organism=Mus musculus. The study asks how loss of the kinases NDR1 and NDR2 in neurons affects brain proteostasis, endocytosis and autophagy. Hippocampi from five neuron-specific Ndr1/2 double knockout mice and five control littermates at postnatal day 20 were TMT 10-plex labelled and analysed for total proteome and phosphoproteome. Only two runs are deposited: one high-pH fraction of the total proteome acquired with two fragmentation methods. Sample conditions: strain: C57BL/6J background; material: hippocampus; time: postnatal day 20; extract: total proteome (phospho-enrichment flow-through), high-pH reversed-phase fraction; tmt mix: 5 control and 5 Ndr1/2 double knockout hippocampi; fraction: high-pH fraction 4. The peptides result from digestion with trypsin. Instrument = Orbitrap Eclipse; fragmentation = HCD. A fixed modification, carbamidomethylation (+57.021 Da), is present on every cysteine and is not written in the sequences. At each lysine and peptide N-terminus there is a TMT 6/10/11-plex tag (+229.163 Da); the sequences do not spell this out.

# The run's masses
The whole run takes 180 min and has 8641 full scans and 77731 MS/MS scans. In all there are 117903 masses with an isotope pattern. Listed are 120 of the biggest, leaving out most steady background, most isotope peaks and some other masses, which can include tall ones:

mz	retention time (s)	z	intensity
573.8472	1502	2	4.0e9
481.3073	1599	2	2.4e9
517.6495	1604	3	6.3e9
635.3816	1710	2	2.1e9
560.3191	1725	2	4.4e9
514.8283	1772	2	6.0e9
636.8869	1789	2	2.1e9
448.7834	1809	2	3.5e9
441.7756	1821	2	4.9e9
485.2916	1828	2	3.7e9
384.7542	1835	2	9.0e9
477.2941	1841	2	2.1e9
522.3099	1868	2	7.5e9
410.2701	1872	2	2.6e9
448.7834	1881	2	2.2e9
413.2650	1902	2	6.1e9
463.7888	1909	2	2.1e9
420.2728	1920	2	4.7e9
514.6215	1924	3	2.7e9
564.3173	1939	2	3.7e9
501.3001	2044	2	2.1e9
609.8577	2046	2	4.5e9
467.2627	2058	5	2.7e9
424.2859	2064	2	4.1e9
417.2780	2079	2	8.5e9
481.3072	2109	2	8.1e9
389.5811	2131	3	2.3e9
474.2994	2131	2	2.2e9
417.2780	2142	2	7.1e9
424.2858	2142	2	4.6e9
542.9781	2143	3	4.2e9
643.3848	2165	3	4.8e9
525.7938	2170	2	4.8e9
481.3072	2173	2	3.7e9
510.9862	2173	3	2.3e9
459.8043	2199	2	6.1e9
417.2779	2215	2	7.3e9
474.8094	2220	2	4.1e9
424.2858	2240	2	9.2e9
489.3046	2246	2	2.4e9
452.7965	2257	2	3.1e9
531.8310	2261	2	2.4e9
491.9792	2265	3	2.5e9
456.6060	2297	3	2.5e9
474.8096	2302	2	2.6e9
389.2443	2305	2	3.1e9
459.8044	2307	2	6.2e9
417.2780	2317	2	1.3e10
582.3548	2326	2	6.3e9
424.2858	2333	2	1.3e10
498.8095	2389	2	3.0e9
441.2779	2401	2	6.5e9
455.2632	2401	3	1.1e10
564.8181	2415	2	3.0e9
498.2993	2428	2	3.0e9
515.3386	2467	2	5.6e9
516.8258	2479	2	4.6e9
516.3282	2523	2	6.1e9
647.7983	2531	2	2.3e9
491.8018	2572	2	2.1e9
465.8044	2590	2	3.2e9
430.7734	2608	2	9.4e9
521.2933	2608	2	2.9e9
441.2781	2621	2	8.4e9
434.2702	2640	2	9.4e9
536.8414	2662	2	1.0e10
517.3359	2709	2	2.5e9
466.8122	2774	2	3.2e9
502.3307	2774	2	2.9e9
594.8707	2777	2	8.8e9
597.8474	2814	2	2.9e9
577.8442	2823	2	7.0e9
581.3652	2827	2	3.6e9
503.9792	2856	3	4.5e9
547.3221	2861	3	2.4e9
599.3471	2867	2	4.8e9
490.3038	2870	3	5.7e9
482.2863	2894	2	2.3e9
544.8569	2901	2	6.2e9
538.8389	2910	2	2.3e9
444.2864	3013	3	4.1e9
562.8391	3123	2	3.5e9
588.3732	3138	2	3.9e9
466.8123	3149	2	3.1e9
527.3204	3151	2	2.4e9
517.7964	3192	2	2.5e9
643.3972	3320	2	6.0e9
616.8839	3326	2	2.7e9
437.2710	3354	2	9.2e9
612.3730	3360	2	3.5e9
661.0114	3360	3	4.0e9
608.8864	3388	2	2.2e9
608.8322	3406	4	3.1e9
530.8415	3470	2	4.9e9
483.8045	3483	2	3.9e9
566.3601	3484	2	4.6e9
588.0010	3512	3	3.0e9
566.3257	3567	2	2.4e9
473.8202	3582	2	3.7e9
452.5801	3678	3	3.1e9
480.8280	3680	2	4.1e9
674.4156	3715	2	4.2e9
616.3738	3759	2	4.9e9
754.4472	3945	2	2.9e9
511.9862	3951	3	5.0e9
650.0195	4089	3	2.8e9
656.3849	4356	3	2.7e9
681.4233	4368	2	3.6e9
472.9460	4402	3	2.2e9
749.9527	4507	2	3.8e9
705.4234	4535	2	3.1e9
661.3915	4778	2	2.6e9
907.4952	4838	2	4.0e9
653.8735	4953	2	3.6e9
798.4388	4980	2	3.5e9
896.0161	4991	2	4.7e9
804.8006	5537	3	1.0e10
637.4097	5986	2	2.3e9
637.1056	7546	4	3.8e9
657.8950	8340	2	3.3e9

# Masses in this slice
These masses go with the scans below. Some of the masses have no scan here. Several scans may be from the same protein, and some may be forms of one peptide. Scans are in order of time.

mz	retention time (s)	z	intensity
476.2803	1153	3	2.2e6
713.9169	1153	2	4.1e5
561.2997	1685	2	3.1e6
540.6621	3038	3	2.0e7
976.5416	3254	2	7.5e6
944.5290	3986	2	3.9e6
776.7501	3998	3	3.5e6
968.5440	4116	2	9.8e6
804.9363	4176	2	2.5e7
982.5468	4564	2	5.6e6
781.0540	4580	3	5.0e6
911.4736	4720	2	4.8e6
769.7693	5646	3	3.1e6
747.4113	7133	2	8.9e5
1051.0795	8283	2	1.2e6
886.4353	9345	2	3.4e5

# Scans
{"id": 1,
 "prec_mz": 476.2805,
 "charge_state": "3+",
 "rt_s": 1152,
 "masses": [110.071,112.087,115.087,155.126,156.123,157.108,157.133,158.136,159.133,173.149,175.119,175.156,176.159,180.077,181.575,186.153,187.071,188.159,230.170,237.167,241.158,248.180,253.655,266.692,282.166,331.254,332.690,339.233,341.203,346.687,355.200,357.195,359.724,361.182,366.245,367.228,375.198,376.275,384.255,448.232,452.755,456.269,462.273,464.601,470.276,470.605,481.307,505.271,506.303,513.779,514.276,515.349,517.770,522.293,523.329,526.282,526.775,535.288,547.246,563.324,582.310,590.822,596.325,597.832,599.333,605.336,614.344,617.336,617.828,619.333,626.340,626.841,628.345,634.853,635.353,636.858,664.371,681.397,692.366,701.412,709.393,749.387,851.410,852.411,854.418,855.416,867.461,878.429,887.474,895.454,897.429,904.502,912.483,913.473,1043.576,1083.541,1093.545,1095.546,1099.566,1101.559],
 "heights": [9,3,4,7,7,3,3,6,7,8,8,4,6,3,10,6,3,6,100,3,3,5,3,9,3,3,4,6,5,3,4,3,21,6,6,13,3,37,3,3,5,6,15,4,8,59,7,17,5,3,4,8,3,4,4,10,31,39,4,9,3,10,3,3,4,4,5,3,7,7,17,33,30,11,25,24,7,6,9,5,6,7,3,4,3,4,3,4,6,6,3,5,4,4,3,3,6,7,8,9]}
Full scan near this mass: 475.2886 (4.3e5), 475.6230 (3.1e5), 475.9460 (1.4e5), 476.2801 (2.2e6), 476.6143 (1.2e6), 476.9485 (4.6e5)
Assignments:
  110.071 imm. H
  112.087 imm. R-17
  230.170 tag ion
  253.655 b2-17^2
  266.692 y2^2
  282.166 b3-17^2
  339.233 a1
  346.687 b4-17^2
  355.200 b4^2
  359.724 y4^2
  367.228 b1
  375.198 b5-17^2
  376.275 y1
  448.232 b6^2
  452.755 y6^2
  470.276 precursor-18^3
  470.605 precursor-17^3
  506.303 b2-17
  515.349 y2-17
  517.770 b7-17^2
  522.293 y7-17^2
  523.329 b2
  526.282 b7^2
  563.324 b3-17
  681.397 a4
  692.366 b4-17
  701.412 y4-17
  709.393 b4
  749.387 b5-17
  867.461 a6
  878.429 b6-17
  887.474 y6-17
  895.454 b6
  904.502 y6
  1043.576 y7-17
Sequence: HRGEGERK
ID confidence: almost certain, 99%
Protein: Methyl-CpG-binding protein 2 (Mecp2, Q9Z2D6)

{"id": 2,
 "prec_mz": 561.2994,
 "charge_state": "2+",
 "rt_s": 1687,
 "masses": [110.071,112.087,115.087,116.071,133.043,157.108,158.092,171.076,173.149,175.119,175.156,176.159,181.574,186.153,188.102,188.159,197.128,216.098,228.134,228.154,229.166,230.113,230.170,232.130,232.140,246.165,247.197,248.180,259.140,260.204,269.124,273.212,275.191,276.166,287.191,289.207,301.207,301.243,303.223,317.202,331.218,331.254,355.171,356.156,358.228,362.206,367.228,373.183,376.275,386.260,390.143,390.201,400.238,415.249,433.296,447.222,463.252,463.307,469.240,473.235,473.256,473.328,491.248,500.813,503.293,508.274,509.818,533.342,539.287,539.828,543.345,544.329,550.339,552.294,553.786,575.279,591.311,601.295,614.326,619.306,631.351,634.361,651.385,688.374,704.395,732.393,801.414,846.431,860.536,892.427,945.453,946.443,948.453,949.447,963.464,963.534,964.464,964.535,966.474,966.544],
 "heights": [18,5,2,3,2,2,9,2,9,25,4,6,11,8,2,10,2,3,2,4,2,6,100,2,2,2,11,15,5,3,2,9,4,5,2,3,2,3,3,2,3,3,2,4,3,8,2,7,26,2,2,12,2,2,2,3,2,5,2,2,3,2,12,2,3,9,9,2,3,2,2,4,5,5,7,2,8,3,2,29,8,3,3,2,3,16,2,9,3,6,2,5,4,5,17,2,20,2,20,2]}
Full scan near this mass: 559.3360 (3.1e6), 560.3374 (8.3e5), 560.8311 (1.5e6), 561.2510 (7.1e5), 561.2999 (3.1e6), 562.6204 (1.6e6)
Assignments:
  112.087 imm. R-17
  133.043 imm. C(cam)
  157.108 y1-18
  158.092 y1-17
  175.119 y1
  230.170 tag ion
  259.140 y2-17
  276.166 y2
  362.206 a1
  373.183 y3-17
  390.201 b1
  463.252 a2
  473.235 b2-18
  491.248 b2
  503.293 y4
  552.294 precursor-18^2
  591.311 a3
  601.295 b3-18
  614.326 y5-17
  619.306 b3
  631.351 y5
  704.395 a4
  732.393 b4
  846.431 b5
Sequence: CTQLNTR
ID confidence: almost certain, 99%
Protein: BRCA1-associated protein (Brap, Q99MP8)

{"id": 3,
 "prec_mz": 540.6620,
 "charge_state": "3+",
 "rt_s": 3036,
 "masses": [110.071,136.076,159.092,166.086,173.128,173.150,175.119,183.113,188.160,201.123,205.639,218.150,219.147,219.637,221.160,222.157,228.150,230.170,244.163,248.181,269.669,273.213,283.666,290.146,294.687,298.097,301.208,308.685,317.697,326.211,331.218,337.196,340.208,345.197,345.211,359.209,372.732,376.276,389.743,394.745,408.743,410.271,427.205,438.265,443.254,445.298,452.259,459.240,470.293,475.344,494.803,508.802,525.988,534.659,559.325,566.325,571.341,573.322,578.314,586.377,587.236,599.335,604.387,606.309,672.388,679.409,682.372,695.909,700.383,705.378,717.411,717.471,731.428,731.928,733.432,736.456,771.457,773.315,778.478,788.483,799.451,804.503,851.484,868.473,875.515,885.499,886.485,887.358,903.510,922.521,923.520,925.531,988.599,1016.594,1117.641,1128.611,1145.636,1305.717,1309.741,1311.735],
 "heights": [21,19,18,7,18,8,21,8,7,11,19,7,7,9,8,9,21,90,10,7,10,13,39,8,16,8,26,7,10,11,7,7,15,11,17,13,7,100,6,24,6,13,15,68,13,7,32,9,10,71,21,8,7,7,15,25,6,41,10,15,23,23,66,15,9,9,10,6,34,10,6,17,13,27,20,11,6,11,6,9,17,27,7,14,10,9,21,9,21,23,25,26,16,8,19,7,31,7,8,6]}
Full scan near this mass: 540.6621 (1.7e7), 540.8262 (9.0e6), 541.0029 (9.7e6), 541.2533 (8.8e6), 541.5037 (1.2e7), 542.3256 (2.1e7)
Assignments:
  230.170 tag ion
  244.163 b2^2
  308.685 b3^2
  331.218 b1
  359.209 b4^2
  376.276 y1
  408.743 b5^2
  443.254 b6-18^2
  452.259 b6^2
  470.293 b2-17
  475.344 y2
  508.802 b7^2
  534.659 precursor-18^3
  573.322 b8^2
  586.377 y3-18
  599.335 b3-17
  604.387 y3
  700.383 b4-17
  717.411 b4
  717.471 y4
  799.451 b5-17
  804.503 y5
  875.515 a6
  885.499 b6-18
  886.485 b6-17
  903.510 b6
  988.599 a7
  1016.594 b7
  1117.641 a8
  1128.611 b8-17
  1145.636 b8
Sequence: TRETVSIEVK
ID confidence: almost certain, 99%
Protein: Methyl-CpG-binding protein 2 (Mecp2, Q9Z2D6)
Likely also present: AHQLVM[+15.9949]EGYNWCHDR/4 at m/z 541.00, with y1 175.119, y2 290.146, y3 427.205, b2 438.265, b3 566.325, y4 587.236, b4 679.409, y5 773.315, b5 778.478, y6 887.358

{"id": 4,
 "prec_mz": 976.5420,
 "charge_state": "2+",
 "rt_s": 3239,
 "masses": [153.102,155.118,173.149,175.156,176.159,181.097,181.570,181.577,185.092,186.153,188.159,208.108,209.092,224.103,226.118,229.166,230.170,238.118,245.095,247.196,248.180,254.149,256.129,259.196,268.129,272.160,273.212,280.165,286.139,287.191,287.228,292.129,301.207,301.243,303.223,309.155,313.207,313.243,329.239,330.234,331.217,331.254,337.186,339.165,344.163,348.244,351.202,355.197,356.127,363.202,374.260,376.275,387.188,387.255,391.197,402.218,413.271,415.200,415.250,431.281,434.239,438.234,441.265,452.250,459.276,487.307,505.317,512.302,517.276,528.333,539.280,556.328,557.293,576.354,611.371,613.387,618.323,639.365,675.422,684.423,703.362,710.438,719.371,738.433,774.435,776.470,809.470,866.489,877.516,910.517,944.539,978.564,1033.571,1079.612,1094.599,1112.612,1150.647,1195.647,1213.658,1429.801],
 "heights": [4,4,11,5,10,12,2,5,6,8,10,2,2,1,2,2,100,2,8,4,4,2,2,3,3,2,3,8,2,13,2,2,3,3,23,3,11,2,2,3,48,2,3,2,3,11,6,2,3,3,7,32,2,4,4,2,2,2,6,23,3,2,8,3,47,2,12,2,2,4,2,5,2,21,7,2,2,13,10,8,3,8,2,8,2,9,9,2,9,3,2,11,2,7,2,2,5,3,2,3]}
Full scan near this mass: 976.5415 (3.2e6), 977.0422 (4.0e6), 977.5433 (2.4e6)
Assignments:
  230.170 tag ion
  254.149 internal VAT-18
  272.160 internal VAT
  303.223 a1
  331.217 b1
  344.163 internal PM[+15.9949]V
  376.275 y1
  415.200 internal PM[+15.9949]VA
  431.281 a2
  441.265 b2-18
  459.276 b2
  487.307 y2-18
  505.317 y2
  528.333 a3
  556.328 b3
  576.354 y3
  639.365 b4-64
  675.422 y4
  703.362 b4
  738.433 b5-64
  776.470 y5
  809.470 b6-64
  877.516 y6
  910.517 b7-64
  944.539 precursor-64^2
  978.564 y7
  1079.612 y8
  1112.612 b9-64
  1150.647 y9
  1213.658 b10-64
  1429.801 y12-64
Sequence: TQPM[+15.9949]VATTTTVAEK
ID confidence: almost certain, 99%
Protein: Methyl-CpG-binding protein 2 (Mecp2, Q9Z2D6)

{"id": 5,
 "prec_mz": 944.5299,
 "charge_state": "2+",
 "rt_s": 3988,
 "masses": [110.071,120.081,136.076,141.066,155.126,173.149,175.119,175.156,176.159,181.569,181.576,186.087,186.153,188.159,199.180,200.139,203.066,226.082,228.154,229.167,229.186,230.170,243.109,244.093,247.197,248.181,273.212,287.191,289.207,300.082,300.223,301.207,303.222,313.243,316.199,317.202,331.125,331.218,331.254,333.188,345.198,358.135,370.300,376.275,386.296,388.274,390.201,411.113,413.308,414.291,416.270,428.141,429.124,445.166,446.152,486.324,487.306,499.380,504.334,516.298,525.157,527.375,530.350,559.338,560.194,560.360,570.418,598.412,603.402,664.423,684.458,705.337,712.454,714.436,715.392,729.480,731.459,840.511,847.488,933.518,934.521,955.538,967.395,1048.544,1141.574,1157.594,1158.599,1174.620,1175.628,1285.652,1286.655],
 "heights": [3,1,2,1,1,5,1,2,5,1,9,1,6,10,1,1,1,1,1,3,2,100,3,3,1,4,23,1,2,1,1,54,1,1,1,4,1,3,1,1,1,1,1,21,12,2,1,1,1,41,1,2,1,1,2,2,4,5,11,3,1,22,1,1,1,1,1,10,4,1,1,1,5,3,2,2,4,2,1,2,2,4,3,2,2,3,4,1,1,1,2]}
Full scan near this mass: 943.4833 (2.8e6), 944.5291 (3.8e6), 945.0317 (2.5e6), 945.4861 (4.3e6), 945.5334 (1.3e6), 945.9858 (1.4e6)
Assignments:
  186.087 internal AN
  203.066 internal DS
  230.170 tag ion
  243.109 internal NQ
  244.093 internal QD
  273.212 a1
  301.207 b1
  331.125 internal QDS
  358.135 internal NQD
  376.275 y1
  386.296 a2
  414.291 b2
  445.166 internal NQDS
  446.152 internal QDSD
  486.324 y2-18
  487.306 y2-17
  499.380 a3
  504.334 y2
  527.375 b3
  570.418 a4
  598.412 b4
  603.402 y3
  684.458 a5
  712.454 b5
  714.436 y4-17
  731.459 y4
  840.511 b6
  933.518 y6
  955.538 b7
  1048.544 y7
  1157.594 b9
  1158.599 y8-18
  1285.652 b10
Sequence: ALLANQDSDQVQK
ID confidence: almost certain, 99%
Protein: Serine--tRNA ligase, mitochondrial (Sars2, Q9JJL8)

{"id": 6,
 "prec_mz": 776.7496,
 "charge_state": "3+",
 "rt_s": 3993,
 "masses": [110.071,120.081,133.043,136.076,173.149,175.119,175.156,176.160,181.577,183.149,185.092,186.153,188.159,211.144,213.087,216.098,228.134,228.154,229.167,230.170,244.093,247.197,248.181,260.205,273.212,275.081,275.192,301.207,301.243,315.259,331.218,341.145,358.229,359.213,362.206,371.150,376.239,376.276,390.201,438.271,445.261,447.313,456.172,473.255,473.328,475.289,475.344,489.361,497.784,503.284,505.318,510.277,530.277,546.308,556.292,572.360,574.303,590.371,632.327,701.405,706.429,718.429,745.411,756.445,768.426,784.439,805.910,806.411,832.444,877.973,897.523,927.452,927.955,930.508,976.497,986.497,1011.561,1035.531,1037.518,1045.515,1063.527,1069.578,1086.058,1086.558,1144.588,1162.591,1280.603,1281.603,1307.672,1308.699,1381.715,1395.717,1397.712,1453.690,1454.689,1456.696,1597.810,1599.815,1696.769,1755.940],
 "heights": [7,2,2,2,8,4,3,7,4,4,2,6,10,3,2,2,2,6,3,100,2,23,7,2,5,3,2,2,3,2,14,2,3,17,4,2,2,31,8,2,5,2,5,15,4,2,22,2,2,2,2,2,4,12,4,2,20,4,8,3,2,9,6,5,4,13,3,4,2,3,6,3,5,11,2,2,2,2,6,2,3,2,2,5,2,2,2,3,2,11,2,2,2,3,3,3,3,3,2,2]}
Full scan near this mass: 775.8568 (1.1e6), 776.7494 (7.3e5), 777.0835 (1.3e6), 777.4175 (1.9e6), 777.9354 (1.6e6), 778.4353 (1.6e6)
Assignments:
  133.043 imm. C(cam)
  230.170 tag ion
  331.218 a1
  341.145 internal PDQ
  359.213 b1
  376.276 y1
  438.271 internal PLLN
  445.261 a2
  456.172 internal PDQD
  473.255 b2
  475.344 y2
  546.308 a3
  556.292 b3-18
  572.360 y3-18
  574.303 b3
  590.371 y3
  701.405 y4-17
  718.429 y4
  756.445 a5
  784.439 b5
  805.910 b12^2
  806.411 b12^2 13C
  877.973 y13^2
  897.523 b6
  927.452 b14^2
  927.955 b14^2 13C
  930.508 y6
  1011.561 b7
  1069.578 y7-17
  1381.715 b10-17
Sequence: ENTPLLNCARPDQDVK
ID confidence: almost certain, 99%
Protein: Ephrin-B2 (Efnb2, P52800)

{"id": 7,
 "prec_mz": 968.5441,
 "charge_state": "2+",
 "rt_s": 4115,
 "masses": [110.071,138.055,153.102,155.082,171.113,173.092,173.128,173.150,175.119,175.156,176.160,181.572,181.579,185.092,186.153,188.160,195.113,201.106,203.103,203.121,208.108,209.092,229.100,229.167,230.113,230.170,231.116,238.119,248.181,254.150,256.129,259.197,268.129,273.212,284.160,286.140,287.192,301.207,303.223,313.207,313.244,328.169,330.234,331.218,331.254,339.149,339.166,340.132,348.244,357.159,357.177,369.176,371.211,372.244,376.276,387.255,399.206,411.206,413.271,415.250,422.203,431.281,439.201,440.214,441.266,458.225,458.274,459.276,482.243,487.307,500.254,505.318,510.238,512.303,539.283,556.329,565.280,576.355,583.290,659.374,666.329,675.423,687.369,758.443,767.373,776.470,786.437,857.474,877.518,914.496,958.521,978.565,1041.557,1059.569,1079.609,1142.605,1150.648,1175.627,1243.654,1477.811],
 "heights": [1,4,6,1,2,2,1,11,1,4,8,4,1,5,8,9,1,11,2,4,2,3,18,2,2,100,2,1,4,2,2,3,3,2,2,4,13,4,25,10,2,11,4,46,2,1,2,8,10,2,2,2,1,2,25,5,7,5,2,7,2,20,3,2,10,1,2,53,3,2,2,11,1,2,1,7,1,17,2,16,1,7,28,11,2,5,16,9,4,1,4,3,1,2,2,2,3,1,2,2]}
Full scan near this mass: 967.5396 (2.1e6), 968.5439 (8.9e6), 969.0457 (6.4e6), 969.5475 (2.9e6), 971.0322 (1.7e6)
Compared with scan 4, the neutral mass is about 16.00 Da lighter. The peaks in common include that scan's y2, y3, y4, y5, y6, y7, y8 and y9. Moved by the same mass: scan 4's b4 to 687.369.
Assignments:
  155.082 internal AT-18
  171.113 internal VA
  173.092 internal AT
  185.092 internal TT-18
  201.106 internal PM-28
  203.103 internal TT
  203.121 internal MV-28
  229.100 internal PM
  230.170 tag ion
  231.116 internal MV
  303.223 a1
  328.169 internal PMV
  331.218 b1
  357.159 internal QPM
  376.276 y1
  399.206 internal PMVA
  431.281 a2
  441.266 b2-18
  459.276 b2
  487.307 y2-18
  500.254 internal PMVAT
  505.318 y2
  556.329 b3
  576.355 y3
  659.374 a4
  675.423 y4
  687.369 b4
  758.443 a5
  776.470 y5
  786.437 b5
  857.474 b6
  877.518 y6
  958.521 b7
  978.565 y7
  1041.557 b8-18
  1059.569 b8
  1079.609 y8
  1142.605 b9-18
  1150.648 y9
  1243.654 b10-18
  1477.811 y12
Sequence: TQPMVATTTTVAEK
ID confidence: almost certain, 99%
Protein: Methyl-CpG-binding protein 2 (Mecp2, Q9Z2D6)

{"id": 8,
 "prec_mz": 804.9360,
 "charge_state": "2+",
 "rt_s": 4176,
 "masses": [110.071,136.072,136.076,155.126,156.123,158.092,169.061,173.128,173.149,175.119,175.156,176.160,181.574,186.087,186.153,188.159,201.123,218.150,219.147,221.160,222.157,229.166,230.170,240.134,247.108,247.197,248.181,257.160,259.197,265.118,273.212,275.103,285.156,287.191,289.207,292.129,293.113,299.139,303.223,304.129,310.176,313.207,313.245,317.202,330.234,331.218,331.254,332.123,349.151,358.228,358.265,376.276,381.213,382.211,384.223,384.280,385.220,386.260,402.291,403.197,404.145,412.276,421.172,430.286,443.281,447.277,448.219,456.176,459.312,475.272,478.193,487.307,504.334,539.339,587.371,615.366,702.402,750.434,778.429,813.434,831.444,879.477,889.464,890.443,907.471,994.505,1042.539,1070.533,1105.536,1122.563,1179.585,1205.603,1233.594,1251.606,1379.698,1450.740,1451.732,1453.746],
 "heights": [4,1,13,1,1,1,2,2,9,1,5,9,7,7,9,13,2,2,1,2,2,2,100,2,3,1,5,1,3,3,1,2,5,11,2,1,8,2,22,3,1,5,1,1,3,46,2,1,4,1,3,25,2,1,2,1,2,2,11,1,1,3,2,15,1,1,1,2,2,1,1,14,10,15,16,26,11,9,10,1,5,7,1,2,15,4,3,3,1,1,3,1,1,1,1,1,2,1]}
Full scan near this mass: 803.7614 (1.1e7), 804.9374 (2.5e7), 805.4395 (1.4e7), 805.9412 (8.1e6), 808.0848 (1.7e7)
Assignments:
  136.076 imm. Y
  158.092 internal GQ-28
  186.087 internal GQ
  230.170 tag ion
  265.118 internal YE-28
  275.103 internal YE-18
  285.156 internal VGQ
  292.129 internal QY
  293.113 internal YE
  303.223 a1
  331.218 b1
  349.151 internal GQY
  358.265 y1-18
  376.276 y1
  402.291 a2
  412.276 b2-18
  421.172 internal QYE
  430.286 b2
  448.219 internal VGQY
  456.176 internal YEY
  459.312 a3
  478.193 internal GQYE
  487.307 b3
  539.339 y2
  587.371 a4
  615.366 b4
  702.402 y3
  750.434 a5
  778.429 b5
  813.434 y4-18
  831.444 y4
  879.477 a6
  889.464 b6-18
  890.443 b6-17
  907.471 b6
  994.505 y5
  1042.539 a7
  1070.533 b7
  1105.536 y6-17
  1122.563 y6
  1179.585 y7
  1205.603 a8
  1233.594 b8
Sequence: TVGQYEYYK
ID confidence: almost certain, 99%
Protein: Ephrin-B2 (Efnb2, P52800)

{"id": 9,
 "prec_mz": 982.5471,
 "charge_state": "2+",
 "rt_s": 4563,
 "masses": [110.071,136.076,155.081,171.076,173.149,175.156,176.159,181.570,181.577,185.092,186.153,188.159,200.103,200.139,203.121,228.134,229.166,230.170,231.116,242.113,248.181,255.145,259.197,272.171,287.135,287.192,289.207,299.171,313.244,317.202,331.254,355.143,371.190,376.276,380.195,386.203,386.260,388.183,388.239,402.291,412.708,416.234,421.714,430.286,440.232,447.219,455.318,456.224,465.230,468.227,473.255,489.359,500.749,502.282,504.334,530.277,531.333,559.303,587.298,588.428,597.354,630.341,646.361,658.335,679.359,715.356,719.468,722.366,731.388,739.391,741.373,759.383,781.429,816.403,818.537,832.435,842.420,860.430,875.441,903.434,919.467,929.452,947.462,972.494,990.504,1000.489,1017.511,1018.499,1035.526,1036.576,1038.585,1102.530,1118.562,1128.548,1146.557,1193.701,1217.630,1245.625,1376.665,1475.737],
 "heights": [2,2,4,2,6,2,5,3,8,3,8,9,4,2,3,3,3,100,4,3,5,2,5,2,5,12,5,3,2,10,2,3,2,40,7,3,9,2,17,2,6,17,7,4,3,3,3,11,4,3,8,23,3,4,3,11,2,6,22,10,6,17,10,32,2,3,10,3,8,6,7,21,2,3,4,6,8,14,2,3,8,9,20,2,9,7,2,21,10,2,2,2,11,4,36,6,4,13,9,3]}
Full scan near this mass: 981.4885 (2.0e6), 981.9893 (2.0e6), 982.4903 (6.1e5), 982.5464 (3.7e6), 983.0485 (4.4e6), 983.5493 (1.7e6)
Assignments:
  200.103 internal AQ
  200.139 internal QV-28
  203.121 internal VM-28
  228.134 internal QV
  230.170 tag ion
  231.116 internal VM
  259.197 a1
  287.135 internal SAQ
  287.192 b1
  299.171 internal AQV
  376.276 y1
  386.203 internal SAQV
  388.183 internal TSAQ
  388.239 a2
  416.234 b2
  473.255 b3
  489.359 y2
  502.282 a4
  530.277 b4
  559.303 a5
  587.298 b5
  588.428 y3
  630.341 a6
  658.335 b6
  719.468 y4
  731.388 a7
  741.373 b7-18
  759.383 b7
  818.537 y5
  832.435 a8
  842.420 b8-18
  860.430 b8
  919.467 a9
  929.452 b9-18
  947.462 b9
  990.504 a10
  1000.489 b10-18
  1018.499 b10
  1118.562 a11
  1128.548 b11-18
  1146.557 b11
  1217.630 a12
  1245.625 b12
  1376.665 b13
  1475.737 b14
Sequence: GEGGGATTSAQVMVIK
ID confidence: almost certain, 99%
Protein: Methyl-CpG-binding protein 2 (Mecp2, Q9Z2D6)

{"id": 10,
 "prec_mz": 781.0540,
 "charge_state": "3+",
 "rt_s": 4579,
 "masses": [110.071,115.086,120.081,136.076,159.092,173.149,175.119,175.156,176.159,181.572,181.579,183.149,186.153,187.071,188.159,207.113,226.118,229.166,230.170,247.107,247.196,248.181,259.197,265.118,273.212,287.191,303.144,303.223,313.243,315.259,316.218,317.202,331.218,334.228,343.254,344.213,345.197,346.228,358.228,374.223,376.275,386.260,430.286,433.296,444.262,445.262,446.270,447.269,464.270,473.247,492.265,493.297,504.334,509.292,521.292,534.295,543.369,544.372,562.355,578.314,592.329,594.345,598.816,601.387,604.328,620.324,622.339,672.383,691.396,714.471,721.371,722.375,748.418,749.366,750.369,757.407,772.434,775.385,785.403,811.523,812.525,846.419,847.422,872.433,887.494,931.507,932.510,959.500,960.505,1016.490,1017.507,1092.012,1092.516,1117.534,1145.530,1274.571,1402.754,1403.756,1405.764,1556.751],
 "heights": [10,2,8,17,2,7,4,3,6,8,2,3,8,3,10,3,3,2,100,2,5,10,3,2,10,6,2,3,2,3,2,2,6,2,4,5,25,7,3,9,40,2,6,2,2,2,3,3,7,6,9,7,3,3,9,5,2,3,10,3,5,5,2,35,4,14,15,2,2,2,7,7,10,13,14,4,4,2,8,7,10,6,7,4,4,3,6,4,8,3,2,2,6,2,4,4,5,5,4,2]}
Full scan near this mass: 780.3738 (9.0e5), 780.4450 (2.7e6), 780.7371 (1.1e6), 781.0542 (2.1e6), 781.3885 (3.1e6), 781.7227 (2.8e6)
Assignments:
  120.081 imm. F
  136.076 imm. Y
  159.092 imm. W
  230.170 tag ion
  259.197 a1
  287.191 b1
  346.228 a2
  374.223 b2
  376.275 y1
  493.297 a3
  521.292 b3
  534.295 y6^2
  562.355 y2
  594.345 a4
  598.816 y7^2
  604.328 b4-18
  622.339 b4
  691.396 y3
  748.418 y4
  757.407 a5
  775.385 precursor-17^3
  785.403 b5
  872.433 b6
  887.494 y5-17
  1016.490 b8
  1117.534 a9
  1145.530 b9
  1274.571 b10
  1556.751 y11
Sequence: GSFTYSSGEEYRGEWK
ID confidence: almost certain, 99%
Protein: MORN repeat-containing protein 4 (Morn4, Q6PGF2)
Likely also present: DFQEPLPQK/2 at m/z 780.44, with b2 492.265, y2 504.334, y3 601.387, b3 620.324, y4 714.471, b4 749.366, y5 811.523, b5 846.419, b6 959.500

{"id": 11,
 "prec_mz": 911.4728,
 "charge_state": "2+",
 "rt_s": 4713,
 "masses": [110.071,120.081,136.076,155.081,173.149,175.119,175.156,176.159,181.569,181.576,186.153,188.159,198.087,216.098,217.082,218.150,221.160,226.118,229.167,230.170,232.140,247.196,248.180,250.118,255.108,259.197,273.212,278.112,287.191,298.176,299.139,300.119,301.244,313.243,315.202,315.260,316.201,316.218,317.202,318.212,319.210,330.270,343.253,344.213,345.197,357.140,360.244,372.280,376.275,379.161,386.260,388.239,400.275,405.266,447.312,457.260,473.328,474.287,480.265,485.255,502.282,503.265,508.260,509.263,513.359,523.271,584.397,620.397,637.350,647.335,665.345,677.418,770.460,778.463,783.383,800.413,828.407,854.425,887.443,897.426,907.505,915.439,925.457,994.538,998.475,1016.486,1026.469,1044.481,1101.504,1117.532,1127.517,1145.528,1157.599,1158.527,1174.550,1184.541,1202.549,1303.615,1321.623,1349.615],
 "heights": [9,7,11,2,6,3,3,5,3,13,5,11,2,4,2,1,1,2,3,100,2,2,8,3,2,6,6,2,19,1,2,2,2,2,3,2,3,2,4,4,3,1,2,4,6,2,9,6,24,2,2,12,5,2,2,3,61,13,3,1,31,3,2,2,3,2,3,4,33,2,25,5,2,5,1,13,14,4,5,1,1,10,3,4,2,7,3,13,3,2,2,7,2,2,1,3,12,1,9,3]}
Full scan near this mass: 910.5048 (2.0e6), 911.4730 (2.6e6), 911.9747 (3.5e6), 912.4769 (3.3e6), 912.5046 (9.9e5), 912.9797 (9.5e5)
Assignments:
  120.081 imm. F
  136.076 imm. Y
  198.087 internal TN-18
  216.098 internal TN
  217.082 internal SE
  230.170 tag ion
  250.118 internal NY-28
  259.197 a1
  278.112 internal NY
  287.191 b1
  360.244 a2
  376.275 y1
  379.161 internal TNY
  388.239 b2
  473.328 y2
  474.287 a3
  485.255 b3-17
  502.282 b3
  620.397 y3
  637.350 a4
  647.335 b4-18
  665.345 b4
  677.418 y4
  778.463 y5
  800.413 a5
  828.407 b5
  887.443 a6
  897.426 b6-18
  907.505 y6
  915.439 b6
  994.538 y7
  1016.486 a7
  1026.469 b7-18
  1044.481 b7
  1117.532 a8
  1127.517 b8-18
  1145.528 b8
  1157.599 y8
  1174.550 a9
  1184.541 b9-18
  1202.549 b9
  1321.623 a10
  1349.615 b10
Sequence: GTNYYSETGFPK
ID confidence: almost certain, 99%
Protein: Tetraspanin-6 (Tspan6, O70401)

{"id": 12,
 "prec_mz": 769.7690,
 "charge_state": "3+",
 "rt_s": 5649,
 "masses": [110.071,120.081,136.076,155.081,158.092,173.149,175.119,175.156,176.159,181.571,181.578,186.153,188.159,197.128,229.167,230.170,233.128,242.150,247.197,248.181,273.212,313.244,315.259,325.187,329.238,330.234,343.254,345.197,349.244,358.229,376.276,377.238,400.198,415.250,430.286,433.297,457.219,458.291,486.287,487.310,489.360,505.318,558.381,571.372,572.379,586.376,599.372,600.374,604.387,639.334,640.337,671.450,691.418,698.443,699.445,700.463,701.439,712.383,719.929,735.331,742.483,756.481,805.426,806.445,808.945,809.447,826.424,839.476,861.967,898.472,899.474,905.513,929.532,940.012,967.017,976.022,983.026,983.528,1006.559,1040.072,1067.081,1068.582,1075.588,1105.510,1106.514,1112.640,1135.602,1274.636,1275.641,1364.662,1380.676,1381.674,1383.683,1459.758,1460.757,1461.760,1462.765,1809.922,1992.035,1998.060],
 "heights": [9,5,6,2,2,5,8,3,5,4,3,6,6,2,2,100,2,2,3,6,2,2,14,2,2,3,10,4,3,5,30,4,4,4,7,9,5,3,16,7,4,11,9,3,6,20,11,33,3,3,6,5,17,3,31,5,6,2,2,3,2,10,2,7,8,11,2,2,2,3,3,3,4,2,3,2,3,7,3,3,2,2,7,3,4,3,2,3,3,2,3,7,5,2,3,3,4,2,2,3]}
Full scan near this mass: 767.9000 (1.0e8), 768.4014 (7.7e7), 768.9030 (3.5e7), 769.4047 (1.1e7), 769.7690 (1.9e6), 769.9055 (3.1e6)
Assignments:
  136.076 imm. Y
  230.170 tag ion
  315.259 a1
  343.254 b1
  376.276 y1
  430.286 b2
  487.310 b3
  505.318 y2
  558.381 a4
  586.376 b4
  604.387 y3
  691.418 y4
  756.481 b6
  806.445 y5
  808.945 b13^2
  809.447 b13^2 13C
  905.513 y6
  983.026 y16^2
  1006.559 y7
  1135.602 y8
Sequence: ISGVIGPYRETVDSVEK
ID confidence: almost certain, 99%
Protein: Laminin subunit beta-1 (Lamb1, P02469)

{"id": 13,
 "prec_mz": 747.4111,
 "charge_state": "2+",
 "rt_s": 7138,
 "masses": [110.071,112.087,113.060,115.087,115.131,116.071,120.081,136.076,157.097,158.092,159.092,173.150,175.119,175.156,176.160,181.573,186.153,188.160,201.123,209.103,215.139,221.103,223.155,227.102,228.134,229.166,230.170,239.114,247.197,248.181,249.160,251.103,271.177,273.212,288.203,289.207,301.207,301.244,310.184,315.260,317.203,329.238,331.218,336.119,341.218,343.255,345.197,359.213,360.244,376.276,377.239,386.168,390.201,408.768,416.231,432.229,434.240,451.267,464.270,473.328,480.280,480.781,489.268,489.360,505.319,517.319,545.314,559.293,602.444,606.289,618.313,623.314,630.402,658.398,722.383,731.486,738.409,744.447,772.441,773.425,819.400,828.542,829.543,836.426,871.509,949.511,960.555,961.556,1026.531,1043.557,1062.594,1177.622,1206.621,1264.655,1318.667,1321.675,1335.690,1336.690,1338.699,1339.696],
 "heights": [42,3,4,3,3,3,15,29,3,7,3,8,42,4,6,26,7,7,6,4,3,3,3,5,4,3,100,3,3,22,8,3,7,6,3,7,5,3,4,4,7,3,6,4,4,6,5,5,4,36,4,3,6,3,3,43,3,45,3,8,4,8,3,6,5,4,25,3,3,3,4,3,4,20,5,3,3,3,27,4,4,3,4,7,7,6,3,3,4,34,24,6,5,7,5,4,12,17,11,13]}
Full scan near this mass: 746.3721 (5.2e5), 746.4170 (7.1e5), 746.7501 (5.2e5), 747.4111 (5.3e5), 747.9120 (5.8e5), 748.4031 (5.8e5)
Assignments:
  112.087 imm. R-17
  136.076 imm. Y
  157.097 internal VG
  158.092 y1-17
  175.119 y1
  228.134 internal LN
  230.170 tag ion
  271.177 y2-17
  288.203 y2
  289.207 a1
  317.203 b1
  336.119 internal GDY
  341.218 internal LLN
  386.168 internal NVGD
  432.229 b2
  434.240 y3-17
  451.267 y3
  517.319 a3
  545.314 b3
  606.289 y5-17
  623.314 y5
  630.402 a4
  658.398 b4
  722.383 y6
  738.409 precursor-18^2
  744.447 a5
  772.441 b5
  819.400 y7-17
  836.426 y7
  871.509 b6
  949.511 y8
  1026.531 b8-17
  1043.557 b8
  1062.594 y9
  1177.622 y10
  1206.621 b9
Sequence: SDLLNVGDYIR
ID confidence: almost certain, 99%
Protein: Glutamate receptor interacting protein 2 (Grip2, G3XA20)

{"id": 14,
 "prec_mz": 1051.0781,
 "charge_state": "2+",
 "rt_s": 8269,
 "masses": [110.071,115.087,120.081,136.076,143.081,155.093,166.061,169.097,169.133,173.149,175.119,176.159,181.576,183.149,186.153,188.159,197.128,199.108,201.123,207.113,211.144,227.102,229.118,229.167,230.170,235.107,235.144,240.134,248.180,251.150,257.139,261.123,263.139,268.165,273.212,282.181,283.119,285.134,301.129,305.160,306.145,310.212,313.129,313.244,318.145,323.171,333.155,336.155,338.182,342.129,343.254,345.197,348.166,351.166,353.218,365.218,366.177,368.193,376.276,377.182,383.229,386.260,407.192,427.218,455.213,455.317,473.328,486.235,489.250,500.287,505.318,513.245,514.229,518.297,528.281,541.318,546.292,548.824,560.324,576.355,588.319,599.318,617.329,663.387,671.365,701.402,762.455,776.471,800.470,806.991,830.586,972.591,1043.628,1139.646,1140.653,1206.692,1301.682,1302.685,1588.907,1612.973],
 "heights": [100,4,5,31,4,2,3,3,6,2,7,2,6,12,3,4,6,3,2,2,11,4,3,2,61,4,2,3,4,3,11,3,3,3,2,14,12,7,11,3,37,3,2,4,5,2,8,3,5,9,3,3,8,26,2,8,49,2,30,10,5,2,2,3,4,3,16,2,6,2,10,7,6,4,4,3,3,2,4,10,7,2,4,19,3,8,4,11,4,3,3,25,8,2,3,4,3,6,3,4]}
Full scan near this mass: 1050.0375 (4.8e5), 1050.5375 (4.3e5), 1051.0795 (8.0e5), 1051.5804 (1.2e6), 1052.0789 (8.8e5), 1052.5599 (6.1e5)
Assignments: nothing assigned
Sequence: unassigned

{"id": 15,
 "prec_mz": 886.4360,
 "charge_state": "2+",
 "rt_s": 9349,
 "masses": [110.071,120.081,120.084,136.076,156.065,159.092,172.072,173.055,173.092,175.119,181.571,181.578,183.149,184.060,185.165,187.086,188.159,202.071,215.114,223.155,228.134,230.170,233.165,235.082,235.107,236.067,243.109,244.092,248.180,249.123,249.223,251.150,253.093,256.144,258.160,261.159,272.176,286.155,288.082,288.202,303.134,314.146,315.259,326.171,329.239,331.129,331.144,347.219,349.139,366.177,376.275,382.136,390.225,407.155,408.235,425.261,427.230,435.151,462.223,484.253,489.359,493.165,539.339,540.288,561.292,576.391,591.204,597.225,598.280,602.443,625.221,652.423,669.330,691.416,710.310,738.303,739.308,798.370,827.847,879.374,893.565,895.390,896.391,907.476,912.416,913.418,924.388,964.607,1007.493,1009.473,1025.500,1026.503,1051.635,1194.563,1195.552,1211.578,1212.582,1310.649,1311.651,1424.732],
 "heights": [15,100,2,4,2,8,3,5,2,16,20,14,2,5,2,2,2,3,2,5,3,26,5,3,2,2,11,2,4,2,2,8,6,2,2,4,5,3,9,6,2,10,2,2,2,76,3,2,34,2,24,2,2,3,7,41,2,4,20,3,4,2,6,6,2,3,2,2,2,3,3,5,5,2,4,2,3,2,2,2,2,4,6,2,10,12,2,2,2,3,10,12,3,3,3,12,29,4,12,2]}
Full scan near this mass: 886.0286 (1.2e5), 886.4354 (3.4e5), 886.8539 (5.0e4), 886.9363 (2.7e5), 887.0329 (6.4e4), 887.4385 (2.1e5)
Assignments: nothing assigned
Sequence: none found

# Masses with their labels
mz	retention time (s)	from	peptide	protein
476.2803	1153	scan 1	HRGEGERK	Mecp2
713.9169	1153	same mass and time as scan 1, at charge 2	HRGEGERK	Mecp2
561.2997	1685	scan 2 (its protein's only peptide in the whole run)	CTQLNTR	Brap (rests on one peptide)
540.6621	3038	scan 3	TRETVSIEVK	Mecp2
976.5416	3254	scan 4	TQPM[+15.9949]VATTTTVAEK	Mecp2
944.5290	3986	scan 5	ALLANQDSDQVQK	Sars2
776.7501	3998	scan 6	ENTPLLNCARPDQDVK	Efnb2
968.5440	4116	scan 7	TQPMVATTTTVAEK	Mecp2
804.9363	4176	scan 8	TVGQYEYYK	Efnb2
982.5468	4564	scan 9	GEGGGATTSAQVMVIK	Mecp2
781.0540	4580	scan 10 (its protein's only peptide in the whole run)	GSFTYSSGEEYRGEWK	Morn4 (rests on one peptide)
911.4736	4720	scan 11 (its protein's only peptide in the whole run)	GTNYYSETGFPK	Tspan6 (rests on one peptide)
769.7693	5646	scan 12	ISGVIGPYRETVDSVEK	Lamb1
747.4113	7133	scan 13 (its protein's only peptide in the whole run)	SDLLNVGDYIR	Grip2 (rests on one peptide)
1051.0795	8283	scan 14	unassigned	-
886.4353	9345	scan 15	unassigned	-

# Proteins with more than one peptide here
- Scans 1, 3, 4, 7 and 9: 4 peptides of Methyl-CpG-binding protein 2 (Mecp2, Q9Z2D6). These scans cover residues 234-249, 308-317, 434-447 and 450-457 of its 484 residues.
- Scans 6 and 8: 2 peptides of Ephrin-B2 (Efnb2, P52800). These scans cover residues 72-80 and 97-112 of its 336 residues.